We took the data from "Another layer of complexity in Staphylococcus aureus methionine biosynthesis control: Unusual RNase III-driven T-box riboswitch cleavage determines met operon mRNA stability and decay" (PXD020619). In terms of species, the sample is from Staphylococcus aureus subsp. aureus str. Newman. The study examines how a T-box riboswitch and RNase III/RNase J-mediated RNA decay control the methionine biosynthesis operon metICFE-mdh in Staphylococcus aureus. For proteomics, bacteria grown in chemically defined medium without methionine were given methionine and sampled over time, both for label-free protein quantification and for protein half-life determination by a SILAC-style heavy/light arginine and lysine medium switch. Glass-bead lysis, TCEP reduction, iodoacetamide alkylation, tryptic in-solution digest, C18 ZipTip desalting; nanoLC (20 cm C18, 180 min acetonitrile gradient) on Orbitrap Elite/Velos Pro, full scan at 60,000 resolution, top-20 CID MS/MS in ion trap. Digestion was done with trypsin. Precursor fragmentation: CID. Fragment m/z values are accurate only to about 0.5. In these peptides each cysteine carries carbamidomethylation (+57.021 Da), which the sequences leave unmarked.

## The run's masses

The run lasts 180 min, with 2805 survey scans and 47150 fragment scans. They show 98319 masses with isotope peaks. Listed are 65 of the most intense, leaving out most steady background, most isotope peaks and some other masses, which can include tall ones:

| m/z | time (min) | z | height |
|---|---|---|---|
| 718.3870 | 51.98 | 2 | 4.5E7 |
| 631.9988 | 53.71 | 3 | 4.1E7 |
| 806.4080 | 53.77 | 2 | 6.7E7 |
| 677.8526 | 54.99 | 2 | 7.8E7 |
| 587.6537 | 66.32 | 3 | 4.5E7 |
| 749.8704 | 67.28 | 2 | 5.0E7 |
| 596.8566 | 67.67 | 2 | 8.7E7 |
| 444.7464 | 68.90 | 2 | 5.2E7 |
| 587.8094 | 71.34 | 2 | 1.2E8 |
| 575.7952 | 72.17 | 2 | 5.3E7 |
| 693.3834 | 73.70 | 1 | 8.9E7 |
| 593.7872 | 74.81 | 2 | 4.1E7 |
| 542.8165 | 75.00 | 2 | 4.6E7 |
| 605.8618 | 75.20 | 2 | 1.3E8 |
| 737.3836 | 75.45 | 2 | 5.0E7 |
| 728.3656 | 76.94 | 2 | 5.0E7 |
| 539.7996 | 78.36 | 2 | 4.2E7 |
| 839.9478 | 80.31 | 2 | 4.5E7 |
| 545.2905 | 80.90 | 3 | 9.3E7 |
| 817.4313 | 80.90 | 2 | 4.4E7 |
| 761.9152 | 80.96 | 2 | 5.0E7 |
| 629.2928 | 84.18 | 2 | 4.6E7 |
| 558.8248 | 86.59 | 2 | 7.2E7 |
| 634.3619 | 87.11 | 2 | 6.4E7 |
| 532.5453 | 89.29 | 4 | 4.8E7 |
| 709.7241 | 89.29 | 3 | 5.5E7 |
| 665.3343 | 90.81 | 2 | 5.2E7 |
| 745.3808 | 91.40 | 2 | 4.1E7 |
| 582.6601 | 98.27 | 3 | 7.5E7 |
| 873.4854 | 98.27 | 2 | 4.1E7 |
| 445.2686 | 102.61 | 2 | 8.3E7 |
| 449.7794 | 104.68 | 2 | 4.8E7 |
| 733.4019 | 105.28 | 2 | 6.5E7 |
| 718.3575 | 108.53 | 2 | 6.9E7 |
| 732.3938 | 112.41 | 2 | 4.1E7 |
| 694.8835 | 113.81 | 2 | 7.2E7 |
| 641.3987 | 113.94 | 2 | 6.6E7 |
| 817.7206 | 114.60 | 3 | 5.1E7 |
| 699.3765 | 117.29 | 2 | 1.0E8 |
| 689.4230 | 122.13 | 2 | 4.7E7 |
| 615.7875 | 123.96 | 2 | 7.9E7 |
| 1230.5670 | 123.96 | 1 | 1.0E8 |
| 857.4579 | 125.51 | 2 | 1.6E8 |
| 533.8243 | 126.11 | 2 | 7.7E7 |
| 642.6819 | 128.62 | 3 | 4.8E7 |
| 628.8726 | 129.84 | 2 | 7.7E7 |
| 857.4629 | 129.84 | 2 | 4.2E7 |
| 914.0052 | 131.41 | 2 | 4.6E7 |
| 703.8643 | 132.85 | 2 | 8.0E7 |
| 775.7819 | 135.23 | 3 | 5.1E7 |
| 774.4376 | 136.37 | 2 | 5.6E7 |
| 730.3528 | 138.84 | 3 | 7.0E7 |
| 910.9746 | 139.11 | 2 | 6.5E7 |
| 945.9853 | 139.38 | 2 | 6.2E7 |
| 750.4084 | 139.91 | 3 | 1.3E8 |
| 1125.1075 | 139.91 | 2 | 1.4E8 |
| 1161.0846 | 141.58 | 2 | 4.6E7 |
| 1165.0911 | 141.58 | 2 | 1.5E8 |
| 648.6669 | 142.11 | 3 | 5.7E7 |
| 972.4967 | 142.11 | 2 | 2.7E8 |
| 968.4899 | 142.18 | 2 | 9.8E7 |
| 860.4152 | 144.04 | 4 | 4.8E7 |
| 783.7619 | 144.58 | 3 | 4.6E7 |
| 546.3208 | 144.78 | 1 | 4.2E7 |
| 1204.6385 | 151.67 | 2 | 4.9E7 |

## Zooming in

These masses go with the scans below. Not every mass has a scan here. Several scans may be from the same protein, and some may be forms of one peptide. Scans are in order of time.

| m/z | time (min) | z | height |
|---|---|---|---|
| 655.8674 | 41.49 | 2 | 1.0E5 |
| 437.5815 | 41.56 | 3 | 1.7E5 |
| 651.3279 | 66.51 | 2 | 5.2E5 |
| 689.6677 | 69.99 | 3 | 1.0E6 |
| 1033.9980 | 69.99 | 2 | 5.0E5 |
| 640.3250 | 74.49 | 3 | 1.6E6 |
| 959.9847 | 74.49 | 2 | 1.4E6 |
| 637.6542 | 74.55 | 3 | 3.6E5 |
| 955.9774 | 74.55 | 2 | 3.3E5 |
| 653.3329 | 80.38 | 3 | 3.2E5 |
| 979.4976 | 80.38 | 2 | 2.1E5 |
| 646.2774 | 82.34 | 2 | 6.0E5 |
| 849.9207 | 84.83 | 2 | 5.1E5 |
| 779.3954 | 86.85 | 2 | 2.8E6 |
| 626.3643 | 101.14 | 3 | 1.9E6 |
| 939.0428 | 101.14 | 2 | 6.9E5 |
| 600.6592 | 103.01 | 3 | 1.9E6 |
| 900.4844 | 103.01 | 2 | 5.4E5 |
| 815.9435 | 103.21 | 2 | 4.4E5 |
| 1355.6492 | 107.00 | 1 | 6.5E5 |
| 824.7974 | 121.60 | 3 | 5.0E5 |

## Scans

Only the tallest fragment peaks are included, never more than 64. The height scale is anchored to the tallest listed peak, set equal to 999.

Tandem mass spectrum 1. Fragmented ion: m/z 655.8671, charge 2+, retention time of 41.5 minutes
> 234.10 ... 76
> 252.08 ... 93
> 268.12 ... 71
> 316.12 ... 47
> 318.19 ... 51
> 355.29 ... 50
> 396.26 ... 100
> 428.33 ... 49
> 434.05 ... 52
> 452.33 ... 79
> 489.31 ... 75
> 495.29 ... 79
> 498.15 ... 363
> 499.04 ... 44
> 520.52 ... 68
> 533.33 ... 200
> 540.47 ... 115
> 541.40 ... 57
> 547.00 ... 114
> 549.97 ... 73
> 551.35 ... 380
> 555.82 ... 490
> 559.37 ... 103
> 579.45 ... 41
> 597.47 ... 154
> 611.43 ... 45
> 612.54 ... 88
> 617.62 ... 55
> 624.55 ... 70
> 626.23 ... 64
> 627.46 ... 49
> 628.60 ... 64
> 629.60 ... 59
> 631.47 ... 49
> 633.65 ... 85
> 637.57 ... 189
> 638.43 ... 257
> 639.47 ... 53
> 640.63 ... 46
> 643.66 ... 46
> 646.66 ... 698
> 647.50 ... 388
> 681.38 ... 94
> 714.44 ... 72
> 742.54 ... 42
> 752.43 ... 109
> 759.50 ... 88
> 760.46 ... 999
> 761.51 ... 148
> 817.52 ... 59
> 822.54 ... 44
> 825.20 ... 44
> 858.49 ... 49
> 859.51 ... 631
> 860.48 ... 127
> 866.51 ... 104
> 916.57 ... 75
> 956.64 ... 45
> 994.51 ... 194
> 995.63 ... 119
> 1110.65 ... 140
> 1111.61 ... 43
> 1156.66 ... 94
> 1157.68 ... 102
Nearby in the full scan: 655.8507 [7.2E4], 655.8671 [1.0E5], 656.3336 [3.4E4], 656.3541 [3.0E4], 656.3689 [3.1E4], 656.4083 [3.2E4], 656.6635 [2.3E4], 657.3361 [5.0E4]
Sequence: SLDK[+8.0142]VYNQTVK[+8.0142]
P(correct): 0.99
Next best: nothing close
From: Leucine--tRNA ligase (leuS, A6QHU1)
Peak identities: 355.29 y3 | 597.47 y5 | 760.46 y6 | 859.51 y7 | 995.63 y8 | 498.15 y8++ | 1110.65 y9 | 555.82 y9++ | 612.54 y10++ | 316.12 b3 | 452.33 b4 | 551.35 b5 | 714.44 b6 | 956.64 b8 | 1156.66 b10 | 579.45 y5-H2O | 547.00 y9-H2O++ | 533.33 b5-H2O | 646.66 parent-H2O++ | 761.51 y6 13C | 860.48 y7 13C | 1111.61 y9 13C

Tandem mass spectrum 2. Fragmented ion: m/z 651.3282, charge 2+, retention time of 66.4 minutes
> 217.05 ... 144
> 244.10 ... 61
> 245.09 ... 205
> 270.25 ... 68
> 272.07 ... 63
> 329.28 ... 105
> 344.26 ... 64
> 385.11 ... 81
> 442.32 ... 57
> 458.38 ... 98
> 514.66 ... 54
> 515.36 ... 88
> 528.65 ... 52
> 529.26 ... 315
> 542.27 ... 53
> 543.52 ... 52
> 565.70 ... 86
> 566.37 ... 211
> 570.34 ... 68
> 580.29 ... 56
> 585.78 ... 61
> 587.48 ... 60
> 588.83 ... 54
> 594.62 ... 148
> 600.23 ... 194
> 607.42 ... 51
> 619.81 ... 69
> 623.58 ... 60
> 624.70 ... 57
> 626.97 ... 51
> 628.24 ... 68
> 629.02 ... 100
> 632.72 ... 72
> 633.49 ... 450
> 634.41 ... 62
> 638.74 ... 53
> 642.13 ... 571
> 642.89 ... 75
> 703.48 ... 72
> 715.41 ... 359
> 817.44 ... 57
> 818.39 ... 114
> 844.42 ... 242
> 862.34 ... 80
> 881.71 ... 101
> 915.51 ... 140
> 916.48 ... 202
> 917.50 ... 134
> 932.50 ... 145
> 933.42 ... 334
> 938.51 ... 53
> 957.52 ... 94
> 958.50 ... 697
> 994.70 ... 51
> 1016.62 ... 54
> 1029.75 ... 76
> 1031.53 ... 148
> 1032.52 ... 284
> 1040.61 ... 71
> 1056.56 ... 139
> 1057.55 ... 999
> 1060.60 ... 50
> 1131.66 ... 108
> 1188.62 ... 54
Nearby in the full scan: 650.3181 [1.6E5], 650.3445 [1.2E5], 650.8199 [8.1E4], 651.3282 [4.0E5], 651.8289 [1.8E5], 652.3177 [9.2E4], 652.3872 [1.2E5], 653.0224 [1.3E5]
Sequence: LMVNEDGTLSSK[+8.0142]
P(correct): 0.99
Next best: nothing close
From: Leucine--tRNA ligase (leuS, A6QHU1)
Peak identities: 329.28 y3 | 442.32 y4 | 600.23 y6 | 715.41 y7 | 844.42 y8 | 958.50 y9 | 1057.55 y10 | 529.26 y10++ | 1188.62 y11 | 245.09 b2 | 344.26 b3 | 458.38 b4 | 1060.60 b10 | 1040.61 y10-NH3 | 570.34 b5-NH3 | 217.05 a2 | 1032.52 a10 | 642.13 parent-H2O++

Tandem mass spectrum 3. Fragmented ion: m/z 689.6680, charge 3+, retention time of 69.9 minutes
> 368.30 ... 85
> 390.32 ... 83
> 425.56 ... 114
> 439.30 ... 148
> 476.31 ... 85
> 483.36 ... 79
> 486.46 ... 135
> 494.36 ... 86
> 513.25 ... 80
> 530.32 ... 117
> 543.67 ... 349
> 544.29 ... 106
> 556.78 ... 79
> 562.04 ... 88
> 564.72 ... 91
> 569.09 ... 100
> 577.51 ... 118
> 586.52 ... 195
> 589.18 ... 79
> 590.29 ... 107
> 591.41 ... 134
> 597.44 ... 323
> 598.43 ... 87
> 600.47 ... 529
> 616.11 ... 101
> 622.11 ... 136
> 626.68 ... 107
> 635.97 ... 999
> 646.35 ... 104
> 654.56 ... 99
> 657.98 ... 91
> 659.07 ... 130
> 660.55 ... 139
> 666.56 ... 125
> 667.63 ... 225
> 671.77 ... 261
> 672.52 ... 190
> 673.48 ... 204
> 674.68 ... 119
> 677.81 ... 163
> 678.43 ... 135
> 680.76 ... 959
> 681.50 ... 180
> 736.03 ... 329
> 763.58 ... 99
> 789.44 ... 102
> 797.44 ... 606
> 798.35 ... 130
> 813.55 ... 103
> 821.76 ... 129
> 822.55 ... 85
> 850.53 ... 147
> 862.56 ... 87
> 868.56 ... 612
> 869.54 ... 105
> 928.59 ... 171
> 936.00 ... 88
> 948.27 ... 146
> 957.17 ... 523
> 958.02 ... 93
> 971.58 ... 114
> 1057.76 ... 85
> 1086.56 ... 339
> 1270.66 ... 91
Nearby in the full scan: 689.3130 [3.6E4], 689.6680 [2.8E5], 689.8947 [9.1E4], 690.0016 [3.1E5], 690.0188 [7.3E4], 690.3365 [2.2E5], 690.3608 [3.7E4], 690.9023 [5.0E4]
Sequence: DTSK[+8.0142]EEMQEIALSNDNVK[+8.0142]
P(correct): 0.90
Next best: nothing close
From: Leucine--tRNA ligase (leuS, A6QHU1)
Peak identities: 368.30 y3 | 483.36 y4 | 597.44 y5 | 797.44 y7 | 868.56 y8 | 1086.56 b9 | 543.67 b9++ | 600.47 b10++ | 1270.66 b11 | 635.97 b11++ | 736.03 b13++ | 957.17 b17++ | 850.53 b15++ or y8-H2O | 598.43 y5 13C | 798.35 y7 13C | 869.54 y8 13C

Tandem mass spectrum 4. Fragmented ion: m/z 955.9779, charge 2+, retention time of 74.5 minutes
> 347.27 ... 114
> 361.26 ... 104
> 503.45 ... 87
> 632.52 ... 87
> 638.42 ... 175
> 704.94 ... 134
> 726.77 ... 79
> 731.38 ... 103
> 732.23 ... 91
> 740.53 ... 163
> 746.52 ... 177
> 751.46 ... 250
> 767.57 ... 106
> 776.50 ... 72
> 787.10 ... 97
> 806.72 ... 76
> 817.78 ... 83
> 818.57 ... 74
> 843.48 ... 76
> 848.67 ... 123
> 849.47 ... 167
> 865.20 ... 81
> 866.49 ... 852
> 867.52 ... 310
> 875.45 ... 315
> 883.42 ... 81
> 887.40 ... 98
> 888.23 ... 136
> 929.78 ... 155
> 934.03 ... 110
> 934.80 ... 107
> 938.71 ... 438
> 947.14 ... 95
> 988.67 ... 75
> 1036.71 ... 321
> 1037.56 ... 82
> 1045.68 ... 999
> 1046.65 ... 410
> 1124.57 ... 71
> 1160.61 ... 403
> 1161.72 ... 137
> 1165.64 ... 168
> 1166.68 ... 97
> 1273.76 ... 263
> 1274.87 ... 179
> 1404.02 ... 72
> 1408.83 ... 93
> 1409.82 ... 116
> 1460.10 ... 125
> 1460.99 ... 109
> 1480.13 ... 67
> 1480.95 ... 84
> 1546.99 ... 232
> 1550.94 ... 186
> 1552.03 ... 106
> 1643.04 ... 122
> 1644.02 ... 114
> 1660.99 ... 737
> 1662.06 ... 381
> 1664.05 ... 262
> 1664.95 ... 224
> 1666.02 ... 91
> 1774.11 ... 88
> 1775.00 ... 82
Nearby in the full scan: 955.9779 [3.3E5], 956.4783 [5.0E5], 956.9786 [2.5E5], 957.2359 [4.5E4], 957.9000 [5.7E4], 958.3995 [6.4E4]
Sequence: HINSGELDGLENEAAITK
P(correct): 0.99
Next best: nothing close
From: Leucine--tRNA ligase (leuS, A6QHU1)
Peak identities: 361.26 y3 | 503.45 y5 | 632.52 y6 | 746.52 y7 | 875.45 y8 | 988.67 y9 | 1045.68 y10 | 1160.61 y11 | 1273.76 y12 | 1546.99 y15 | 1660.99 y16 | 1774.11 y17 | 638.42 b6 | 751.46 b7 | 866.49 b8 | 1036.71 b10 | 1165.64 b11 | 1408.83 b13 | 704.94 b13++ | 740.53 b14++ | 1550.94 b15 | 1664.05 b16 | 347.27 b3-H2O | 848.67 b8-H2O | 849.47 b8-NH3 | 947.14 parent-H2O++ | 867.52 b8 13C | 1037.56 b10 13C | 1046.65 y10 13C | 1161.72 y11 13C | 1166.68 b11 13C | 1274.87 y12 13C | 1552.03 b15 13C | 1662.06 y16 13C | 1664.95 b16 13C | 1775.00 y17 13C

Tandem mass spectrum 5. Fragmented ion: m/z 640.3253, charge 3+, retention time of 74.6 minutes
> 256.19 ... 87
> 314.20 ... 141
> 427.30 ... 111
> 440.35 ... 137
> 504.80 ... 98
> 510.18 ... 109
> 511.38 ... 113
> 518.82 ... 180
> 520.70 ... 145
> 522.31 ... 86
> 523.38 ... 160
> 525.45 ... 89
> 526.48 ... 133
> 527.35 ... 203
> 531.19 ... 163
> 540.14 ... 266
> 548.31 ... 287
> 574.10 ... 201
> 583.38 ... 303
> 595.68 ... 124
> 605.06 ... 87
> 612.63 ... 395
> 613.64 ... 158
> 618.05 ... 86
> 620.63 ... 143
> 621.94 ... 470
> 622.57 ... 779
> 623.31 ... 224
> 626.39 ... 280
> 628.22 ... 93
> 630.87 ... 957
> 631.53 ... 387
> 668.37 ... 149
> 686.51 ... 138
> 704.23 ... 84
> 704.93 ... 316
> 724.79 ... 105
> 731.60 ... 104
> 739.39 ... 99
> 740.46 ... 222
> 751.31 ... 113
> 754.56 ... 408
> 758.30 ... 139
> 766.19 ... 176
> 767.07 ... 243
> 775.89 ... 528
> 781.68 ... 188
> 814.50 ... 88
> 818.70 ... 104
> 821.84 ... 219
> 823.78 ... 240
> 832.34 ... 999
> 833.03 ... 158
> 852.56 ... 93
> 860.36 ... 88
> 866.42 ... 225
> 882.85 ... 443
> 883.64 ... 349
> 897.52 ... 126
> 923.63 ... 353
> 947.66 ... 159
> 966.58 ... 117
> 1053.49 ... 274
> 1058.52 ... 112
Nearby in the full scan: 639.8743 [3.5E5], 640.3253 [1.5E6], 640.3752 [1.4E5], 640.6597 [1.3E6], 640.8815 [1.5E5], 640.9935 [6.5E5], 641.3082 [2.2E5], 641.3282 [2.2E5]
Against scan 4, the neutral mass is about 8.01 Da heavier. Recurring here: that scan's b7, b13++ and b14++. Shifted by that mass: that scan's y5 to 511.38, y7 to 754.56, y10 to 1053.49.
Sequence: HINSGELDGLENEAAITK[+8.0142]
P(correct): 0.99
Next best: nothing close
From: Leucine--tRNA ligase (leuS, A6QHU1)
Peak identities: 256.19 y2 | 440.35 y4 | 511.38 y5 | 754.56 y7 | 1053.49 y10 | 527.35 y10++ | 751.31 b7 | 923.63 b9 | 583.38 b11++ | 704.93 b13++ | 740.46 b14++ | 775.89 b15++ | 832.34 b16++ | 631.53 b12-H2O++ | 882.85 b17++ or y17-H2O++

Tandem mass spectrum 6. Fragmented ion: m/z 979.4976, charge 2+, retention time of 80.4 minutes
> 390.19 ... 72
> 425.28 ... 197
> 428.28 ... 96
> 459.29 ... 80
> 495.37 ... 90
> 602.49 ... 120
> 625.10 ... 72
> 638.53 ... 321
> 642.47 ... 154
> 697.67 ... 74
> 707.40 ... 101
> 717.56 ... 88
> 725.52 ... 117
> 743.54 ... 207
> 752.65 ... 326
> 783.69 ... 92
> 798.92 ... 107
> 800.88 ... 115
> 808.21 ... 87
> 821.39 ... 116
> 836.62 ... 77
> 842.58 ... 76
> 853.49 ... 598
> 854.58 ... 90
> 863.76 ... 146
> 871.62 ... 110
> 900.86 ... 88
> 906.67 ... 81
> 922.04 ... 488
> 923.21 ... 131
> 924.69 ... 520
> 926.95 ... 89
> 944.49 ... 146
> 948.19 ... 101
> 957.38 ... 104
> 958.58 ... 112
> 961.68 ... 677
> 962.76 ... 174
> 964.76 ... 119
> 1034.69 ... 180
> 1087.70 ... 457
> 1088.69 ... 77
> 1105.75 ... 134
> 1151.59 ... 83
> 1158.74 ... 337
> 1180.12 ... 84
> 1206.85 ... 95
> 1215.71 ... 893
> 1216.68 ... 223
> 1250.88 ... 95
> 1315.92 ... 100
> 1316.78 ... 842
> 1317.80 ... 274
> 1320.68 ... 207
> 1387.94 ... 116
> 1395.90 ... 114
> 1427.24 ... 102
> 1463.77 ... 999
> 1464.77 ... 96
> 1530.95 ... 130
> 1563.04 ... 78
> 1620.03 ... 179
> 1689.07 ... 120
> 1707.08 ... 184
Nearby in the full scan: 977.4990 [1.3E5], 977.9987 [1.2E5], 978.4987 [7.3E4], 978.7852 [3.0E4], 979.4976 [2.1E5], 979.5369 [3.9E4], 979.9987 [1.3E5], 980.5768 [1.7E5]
Sequence: DK[+8.0142]SGVFTGAYATNPLSGEK[+8.0142]
P(correct): 0.99
Next best: nothing close
From: Leucine--tRNA ligase (leuS, A6QHU1)
Peak identities: 428.28 y4 | 638.53 y6 | 752.65 y7 | 853.49 y8 | 924.69 y9 | 1087.70 y10 | 1158.74 y11 | 1215.71 y12 | 1316.78 y13 | 1463.77 y14 | 1563.04 y15 | 1620.03 y16 | 1707.08 y17 | 922.04 y18++ | 495.37 b5 | 642.47 b6 | 743.54 b7 | 871.62 b9 | 1034.69 b10 | 1105.75 b11 | 1206.85 b12 | 1320.68 b13 | 1530.95 b15 | 836.62 y8-NH3 | 906.67 y9-H2O | 1689.07 y17-H2O | 725.52 b7-H2O | 783.69 b8-NH3 | 1216.68 y12 13C | 1317.80 y13 13C | 1464.77 y14 13C

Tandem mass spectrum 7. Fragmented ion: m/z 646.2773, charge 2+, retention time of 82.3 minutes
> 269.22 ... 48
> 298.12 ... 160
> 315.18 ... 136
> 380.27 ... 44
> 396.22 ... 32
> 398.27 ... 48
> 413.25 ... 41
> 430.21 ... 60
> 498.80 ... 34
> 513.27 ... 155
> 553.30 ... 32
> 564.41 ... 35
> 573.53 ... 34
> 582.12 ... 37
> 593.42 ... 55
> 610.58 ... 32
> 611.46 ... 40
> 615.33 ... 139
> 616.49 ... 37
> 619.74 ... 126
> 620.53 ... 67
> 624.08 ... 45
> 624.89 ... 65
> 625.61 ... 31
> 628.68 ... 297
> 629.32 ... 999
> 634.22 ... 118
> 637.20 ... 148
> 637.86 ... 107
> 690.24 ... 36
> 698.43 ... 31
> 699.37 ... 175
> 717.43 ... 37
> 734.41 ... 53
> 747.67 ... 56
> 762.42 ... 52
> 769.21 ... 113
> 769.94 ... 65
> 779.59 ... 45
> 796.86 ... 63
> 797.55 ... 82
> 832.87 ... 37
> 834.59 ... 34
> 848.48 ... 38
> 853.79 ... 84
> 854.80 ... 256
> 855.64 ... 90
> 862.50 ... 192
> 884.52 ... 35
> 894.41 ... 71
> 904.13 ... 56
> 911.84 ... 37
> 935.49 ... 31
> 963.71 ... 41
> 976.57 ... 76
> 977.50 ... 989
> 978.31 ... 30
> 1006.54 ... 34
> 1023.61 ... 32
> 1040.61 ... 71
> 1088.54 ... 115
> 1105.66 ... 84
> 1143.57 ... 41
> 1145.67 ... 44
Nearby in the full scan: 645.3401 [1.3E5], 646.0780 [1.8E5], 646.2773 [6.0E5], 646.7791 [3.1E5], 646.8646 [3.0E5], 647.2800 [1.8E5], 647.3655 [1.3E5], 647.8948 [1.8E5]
Sequence: WQDYWDENK[+8.0142]
P(correct): 0.99
Next best: nothing close
From: Leucine--tRNA ligase (leuS, A6QHU1)
Peak identities: 269.22 y2 | 398.27 y3 | 513.27 y4 | 699.37 y5 | 862.50 y6 | 977.50 y7 | 1105.66 y8 | 553.30 y8++ | 315.18 b2 | 430.21 b3 | 593.42 b4 | 894.41 b6 | 380.27 y3-H2O | 1088.54 y8-NH3 | 298.12 b2-NH3 | 413.25 b3-NH3 | 762.42 b5-NH3 | 637.20 parent-H2O++ | 978.31 y7 13C

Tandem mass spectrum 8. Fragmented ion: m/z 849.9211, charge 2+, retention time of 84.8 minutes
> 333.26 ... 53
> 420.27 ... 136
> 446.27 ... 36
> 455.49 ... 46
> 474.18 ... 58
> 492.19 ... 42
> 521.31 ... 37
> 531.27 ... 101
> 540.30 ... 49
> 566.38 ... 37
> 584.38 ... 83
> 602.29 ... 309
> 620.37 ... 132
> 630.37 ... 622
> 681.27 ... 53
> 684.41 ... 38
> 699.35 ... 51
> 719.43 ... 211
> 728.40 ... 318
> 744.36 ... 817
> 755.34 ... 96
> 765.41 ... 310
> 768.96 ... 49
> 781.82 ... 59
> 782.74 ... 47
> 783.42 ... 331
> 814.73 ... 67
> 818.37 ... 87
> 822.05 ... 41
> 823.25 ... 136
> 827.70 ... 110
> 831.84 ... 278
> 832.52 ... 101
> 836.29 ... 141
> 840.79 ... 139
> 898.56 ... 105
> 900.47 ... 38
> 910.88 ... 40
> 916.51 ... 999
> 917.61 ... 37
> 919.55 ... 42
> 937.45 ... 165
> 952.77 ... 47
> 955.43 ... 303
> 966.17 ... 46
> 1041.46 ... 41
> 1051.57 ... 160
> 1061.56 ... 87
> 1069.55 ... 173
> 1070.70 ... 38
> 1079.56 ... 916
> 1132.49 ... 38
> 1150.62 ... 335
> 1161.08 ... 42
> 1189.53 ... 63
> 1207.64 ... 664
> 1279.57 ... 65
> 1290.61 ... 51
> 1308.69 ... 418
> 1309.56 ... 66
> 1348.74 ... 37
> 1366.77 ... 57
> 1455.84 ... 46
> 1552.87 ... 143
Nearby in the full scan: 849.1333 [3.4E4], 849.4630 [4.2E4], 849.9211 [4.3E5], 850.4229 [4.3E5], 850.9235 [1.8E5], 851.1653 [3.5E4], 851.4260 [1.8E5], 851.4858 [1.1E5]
Sequence: SGVFTGAYATNPLSGEK
P(correct): 0.99
Next best: nothing close
From: Leucine--tRNA ligase (leuS, A6QHU1)
Peak identities: 333.26 y3 | 420.27 y4 | 630.37 y6 | 744.36 y7 | 916.51 y9 | 1079.56 y10 | 540.30 y10++ | 1150.62 y11 | 1207.64 y12 | 1308.69 y13 | 1455.84 y14 | 728.40 y14++ | 492.19 b5 | 620.37 b7 | 783.42 b8 | 955.43 b10 | 1069.55 b11 | 1279.57 b13 | 1366.77 b14 | 1552.87 b16 | 898.56 y9-H2O | 1061.56 y10-H2O | 1189.53 y12-H2O | 1290.61 y13-H2O | 719.43 y14-H2O++ | 768.96 y15-H2O++ | 474.18 b5-H2O | 531.27 b6-H2O | 602.29 b7-H2O | 765.41 b8-H2O | 836.29 b9-H2O | 937.45 b10-H2O | 1051.57 b11-H2O | 1348.74 b14-H2O | 521.31 a6 | 755.34 a8 | 1041.46 a11 | 840.79 parent-H2O++ | 917.61 y9 13C | 1070.70 b11 13C | 1309.56 y13 13C

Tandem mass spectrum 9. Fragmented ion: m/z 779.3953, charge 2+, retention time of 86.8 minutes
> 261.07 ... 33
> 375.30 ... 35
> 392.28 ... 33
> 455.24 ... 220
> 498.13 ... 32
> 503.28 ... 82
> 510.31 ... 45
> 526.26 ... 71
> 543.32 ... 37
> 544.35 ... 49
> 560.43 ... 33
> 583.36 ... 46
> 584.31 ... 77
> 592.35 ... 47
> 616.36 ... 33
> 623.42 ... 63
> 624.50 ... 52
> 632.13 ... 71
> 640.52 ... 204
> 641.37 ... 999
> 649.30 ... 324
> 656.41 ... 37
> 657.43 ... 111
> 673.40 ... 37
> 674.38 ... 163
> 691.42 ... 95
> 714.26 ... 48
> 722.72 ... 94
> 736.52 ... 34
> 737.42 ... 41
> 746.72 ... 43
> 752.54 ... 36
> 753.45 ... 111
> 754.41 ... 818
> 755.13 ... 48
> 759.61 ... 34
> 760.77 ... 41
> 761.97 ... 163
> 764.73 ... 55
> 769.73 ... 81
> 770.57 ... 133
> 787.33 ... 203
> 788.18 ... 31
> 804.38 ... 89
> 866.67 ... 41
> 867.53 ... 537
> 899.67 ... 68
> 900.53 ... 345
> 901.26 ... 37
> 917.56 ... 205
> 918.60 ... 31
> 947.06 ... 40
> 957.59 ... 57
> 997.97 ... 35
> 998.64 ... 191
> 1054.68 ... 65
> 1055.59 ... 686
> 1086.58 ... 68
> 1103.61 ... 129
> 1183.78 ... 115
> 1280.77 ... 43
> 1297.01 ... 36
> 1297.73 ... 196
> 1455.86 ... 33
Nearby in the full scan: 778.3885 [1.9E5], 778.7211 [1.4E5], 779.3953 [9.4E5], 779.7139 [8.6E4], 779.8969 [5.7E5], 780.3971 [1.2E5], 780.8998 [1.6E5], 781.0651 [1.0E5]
Sequence: LFNQGMILGEGNEK[+8.0142]
P(correct): 0.99
Next best: nothing close
From: Leucine--tRNA ligase (leuS, A6QHU1)
Peak identities: 455.24 y4 | 584.31 y5 | 641.37 y6 | 754.41 y7 | 867.53 y8 | 998.64 y9 | 1055.59 y10 | 1183.78 y11 | 592.35 y11++ | 1297.73 y12 | 649.30 y12++ | 722.72 y13++ | 375.30 b3 | 503.28 b4 | 560.43 b5 | 691.42 b6 | 804.38 b7 | 917.56 b8 | 1103.61 b10 | 623.42 y6-H2O | 736.52 y7-H2O | 737.42 y7-NH3 | 640.52 y12-H2O++ | 543.32 b5-NH3 | 673.40 b6-H2O | 674.38 b6-NH3 | 899.67 b8-H2O | 900.53 b8-NH3 | 957.59 b9-NH3 | 1086.58 b10-NH3 | 770.57 parent-H2O++ | 918.60 b8 13C

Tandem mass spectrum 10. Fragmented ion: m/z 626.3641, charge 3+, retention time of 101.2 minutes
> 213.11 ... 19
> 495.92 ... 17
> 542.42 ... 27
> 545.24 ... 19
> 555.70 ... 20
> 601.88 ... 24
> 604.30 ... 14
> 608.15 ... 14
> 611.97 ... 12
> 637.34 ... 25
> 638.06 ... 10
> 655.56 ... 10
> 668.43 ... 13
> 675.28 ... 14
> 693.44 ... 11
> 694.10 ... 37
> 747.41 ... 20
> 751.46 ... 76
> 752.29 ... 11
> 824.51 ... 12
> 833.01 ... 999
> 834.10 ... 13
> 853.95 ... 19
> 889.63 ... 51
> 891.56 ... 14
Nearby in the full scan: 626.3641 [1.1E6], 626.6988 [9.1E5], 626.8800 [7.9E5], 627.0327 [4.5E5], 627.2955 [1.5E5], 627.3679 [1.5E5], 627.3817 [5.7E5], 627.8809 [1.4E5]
Sequence: VLYDLAIVPTK[+8.0142]EPFQK[+8.0142]
P(correct): 0.99
Next best: nothing close
From: Leucine--tRNA ligase (leuS, A6QHU1)
Peak identities: 601.88 y10++ | 637.34 y11++ | 694.10 y12++ | 751.46 y13++ | 833.01 y14++ | 555.70 y14+++ | 889.63 y15++

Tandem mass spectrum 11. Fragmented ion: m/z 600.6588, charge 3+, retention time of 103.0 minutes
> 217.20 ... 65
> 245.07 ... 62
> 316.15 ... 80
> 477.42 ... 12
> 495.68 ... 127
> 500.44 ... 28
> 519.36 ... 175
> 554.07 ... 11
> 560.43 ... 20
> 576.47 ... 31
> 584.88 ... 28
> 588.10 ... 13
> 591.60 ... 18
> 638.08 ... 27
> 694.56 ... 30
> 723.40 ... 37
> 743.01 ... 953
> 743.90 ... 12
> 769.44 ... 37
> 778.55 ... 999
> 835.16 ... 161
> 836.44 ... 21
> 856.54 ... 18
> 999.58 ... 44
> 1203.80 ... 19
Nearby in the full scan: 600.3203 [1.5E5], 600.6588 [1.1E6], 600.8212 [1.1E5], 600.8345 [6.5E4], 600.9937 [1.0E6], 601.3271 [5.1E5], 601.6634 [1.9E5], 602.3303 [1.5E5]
Sequence: MLAPIAPHIGEELWSK[+8.0142]
P(correct): 0.90
Next best: nothing close
From: Leucine--tRNA ligase (leuS, A6QHU1)
Peak identities: 856.54 y7 | 1203.80 y10 | 638.08 y11++ | 743.01 y13++ | 495.68 y13+++ | 778.55 y14++ | 519.36 y14+++ | 835.16 y15++ | 245.07 b2 | 316.15 b3 | 769.44 y14-H2O++ | 217.20 a2

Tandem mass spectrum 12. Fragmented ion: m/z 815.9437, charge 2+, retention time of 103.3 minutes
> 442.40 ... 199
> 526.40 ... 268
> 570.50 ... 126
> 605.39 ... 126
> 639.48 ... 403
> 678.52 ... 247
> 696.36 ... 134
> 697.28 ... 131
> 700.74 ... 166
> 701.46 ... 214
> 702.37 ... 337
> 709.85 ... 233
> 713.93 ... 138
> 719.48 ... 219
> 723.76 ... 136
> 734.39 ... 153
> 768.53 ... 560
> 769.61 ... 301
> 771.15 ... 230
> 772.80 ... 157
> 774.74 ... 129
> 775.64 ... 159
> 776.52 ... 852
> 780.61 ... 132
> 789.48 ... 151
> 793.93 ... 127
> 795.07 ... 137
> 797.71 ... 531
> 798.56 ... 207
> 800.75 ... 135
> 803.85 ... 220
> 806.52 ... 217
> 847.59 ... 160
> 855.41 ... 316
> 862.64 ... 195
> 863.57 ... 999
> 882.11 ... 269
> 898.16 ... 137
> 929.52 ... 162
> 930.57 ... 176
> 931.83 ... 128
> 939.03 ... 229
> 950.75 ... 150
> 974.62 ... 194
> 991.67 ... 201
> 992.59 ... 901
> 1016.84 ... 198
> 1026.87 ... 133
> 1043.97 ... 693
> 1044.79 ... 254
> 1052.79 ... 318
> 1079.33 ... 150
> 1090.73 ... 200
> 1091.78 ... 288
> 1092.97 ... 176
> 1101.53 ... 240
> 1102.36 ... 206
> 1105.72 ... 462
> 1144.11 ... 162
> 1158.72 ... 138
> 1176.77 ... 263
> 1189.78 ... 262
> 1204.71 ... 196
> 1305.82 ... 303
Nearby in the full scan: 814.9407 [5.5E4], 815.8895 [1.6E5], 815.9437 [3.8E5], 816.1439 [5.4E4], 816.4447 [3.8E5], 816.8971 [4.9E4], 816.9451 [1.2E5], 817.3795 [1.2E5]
Sequence: VLIEALESGNYSSIK[+8.0142]
P(correct): 0.99
Next best: nothing close
From: mevalonate kinase (mvaK1, A0A0H3KEQ1)
Peak identities: 442.40 y4 | 605.39 y5 | 719.48 y6 | 776.52 y7 | 863.57 y8 | 992.59 y9 | 1105.72 y10 | 1176.77 y11 | 1305.82 y12 | 526.40 b5 | 639.48 b6 | 768.53 b7 | 1189.78 b11 | 974.62 y9-H2O | 1158.72 y11-H2O | 769.61 b7 13C

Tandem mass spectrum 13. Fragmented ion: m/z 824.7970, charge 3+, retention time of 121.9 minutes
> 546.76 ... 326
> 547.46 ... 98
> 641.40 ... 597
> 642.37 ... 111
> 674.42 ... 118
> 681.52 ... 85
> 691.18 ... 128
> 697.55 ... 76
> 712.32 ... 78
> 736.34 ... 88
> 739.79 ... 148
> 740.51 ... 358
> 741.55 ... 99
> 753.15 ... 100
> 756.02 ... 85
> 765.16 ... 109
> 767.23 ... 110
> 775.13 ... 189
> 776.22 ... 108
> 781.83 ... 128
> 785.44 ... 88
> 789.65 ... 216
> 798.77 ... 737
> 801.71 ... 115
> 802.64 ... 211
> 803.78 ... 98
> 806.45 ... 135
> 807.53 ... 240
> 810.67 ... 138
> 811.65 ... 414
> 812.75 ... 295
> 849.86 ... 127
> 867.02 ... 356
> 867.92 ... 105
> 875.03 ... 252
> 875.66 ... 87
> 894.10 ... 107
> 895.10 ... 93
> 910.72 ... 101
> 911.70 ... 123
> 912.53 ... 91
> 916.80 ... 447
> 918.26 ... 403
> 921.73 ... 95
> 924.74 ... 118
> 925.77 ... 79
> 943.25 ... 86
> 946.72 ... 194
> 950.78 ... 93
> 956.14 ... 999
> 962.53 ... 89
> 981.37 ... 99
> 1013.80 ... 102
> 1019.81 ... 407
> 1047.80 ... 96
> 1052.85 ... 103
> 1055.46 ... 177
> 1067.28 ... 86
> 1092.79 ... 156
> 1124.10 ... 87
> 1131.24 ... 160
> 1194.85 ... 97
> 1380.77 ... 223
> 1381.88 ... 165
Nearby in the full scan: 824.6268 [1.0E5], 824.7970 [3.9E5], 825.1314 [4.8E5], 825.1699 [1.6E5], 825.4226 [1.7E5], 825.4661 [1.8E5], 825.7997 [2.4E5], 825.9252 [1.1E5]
Sequence: IILIGEHAVTFGEPAIAVPFNAGK[+8.0142]
P(correct): 0.99
Next best: nothing close
From: mevalonate kinase (mvaK1, A0A0H3KEQ1)
Peak identities: 641.40 y6 | 740.51 y7 | 811.65 y8 | 924.74 y9 | 1092.79 y11 | 1067.28 y21++ | 1124.10 y22++ | 946.72 b9 | 1047.80 b10 | 1194.85 b11 | 1380.77 b13 | 691.18 b13++ | 739.79 b14++ | 775.13 b15++ | 867.02 b17++ | 916.80 b18++ | 1131.24 b22++ | 956.14 b19-H2O++ | 642.37 y6 13C | 741.55 y7 13C | 925.77 y9 13C | 1381.88 b13 13C

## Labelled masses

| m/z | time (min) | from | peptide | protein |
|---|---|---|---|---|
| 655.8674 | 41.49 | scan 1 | SLDK[+8.0142]VYNQTVK[+8.0142] | leuS |
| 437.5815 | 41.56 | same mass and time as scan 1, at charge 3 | SLDK[+8.0142]VYNQTVK[+8.0142] | leuS |
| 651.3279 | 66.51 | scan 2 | LMVNEDGTLSSK[+8.0142] | leuS |
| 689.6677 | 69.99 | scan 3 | DTSK[+8.0142]EEMQEIALSNDNVK[+8.0142] | leuS |
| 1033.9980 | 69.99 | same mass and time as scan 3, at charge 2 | DTSK[+8.0142]EEMQEIALSNDNVK[+8.0142] | leuS |
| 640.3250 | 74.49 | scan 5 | HINSGELDGLENEAAITK[+8.0142] | leuS |
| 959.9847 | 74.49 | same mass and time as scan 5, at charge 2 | HINSGELDGLENEAAITK[+8.0142] | leuS |
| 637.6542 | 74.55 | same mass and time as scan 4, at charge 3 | HINSGELDGLENEAAITK | leuS |
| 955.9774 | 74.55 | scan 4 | HINSGELDGLENEAAITK | leuS |
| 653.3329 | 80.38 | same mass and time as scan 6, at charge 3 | DK[+8.0142]SGVFTGAYATNPLSGEK[+8.0142] | leuS |
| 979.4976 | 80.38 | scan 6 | DK[+8.0142]SGVFTGAYATNPLSGEK[+8.0142] | leuS |
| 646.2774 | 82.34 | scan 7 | WQDYWDENK[+8.0142] | leuS |
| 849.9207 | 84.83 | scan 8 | SGVFTGAYATNPLSGEK | leuS |
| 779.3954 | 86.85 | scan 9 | LFNQGMILGEGNEK[+8.0142] | leuS |
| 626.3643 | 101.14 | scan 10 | VLYDLAIVPTK[+8.0142]EPFQK[+8.0142] | leuS |
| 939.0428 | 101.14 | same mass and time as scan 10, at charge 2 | VLYDLAIVPTK[+8.0142]EPFQK[+8.0142] | leuS |
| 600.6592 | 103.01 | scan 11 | MLAPIAPHIGEELWSK[+8.0142] | leuS |
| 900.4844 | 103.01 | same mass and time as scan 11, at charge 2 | MLAPIAPHIGEELWSK[+8.0142] | leuS |
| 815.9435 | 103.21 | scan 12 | VLIEALESGNYSSIK[+8.0142] | mvaK1 |
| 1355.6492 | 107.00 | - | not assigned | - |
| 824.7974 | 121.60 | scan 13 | IILIGEHAVTFGEPAIAVPFNAGK[+8.0142] | mvaK1 |

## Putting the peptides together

- Scans 1, 2, 3, 4, 5, 6, 7, 8, 9, 10 and 11: 10 peptides of Leucine--tRNA ligase (leuS, A6QHU1). These scans cover residues 13-21, 300-318, 377-394, 548-577, 634-645, 653-663, 705-720 and 764-781 of its 805 residues.
- Scans 12 and 13: 2 peptides of mevalonate kinase (mvaK1, A0A0H3KEQ1). These scans cover residues 13-36 and 39-53 of its 306 residues.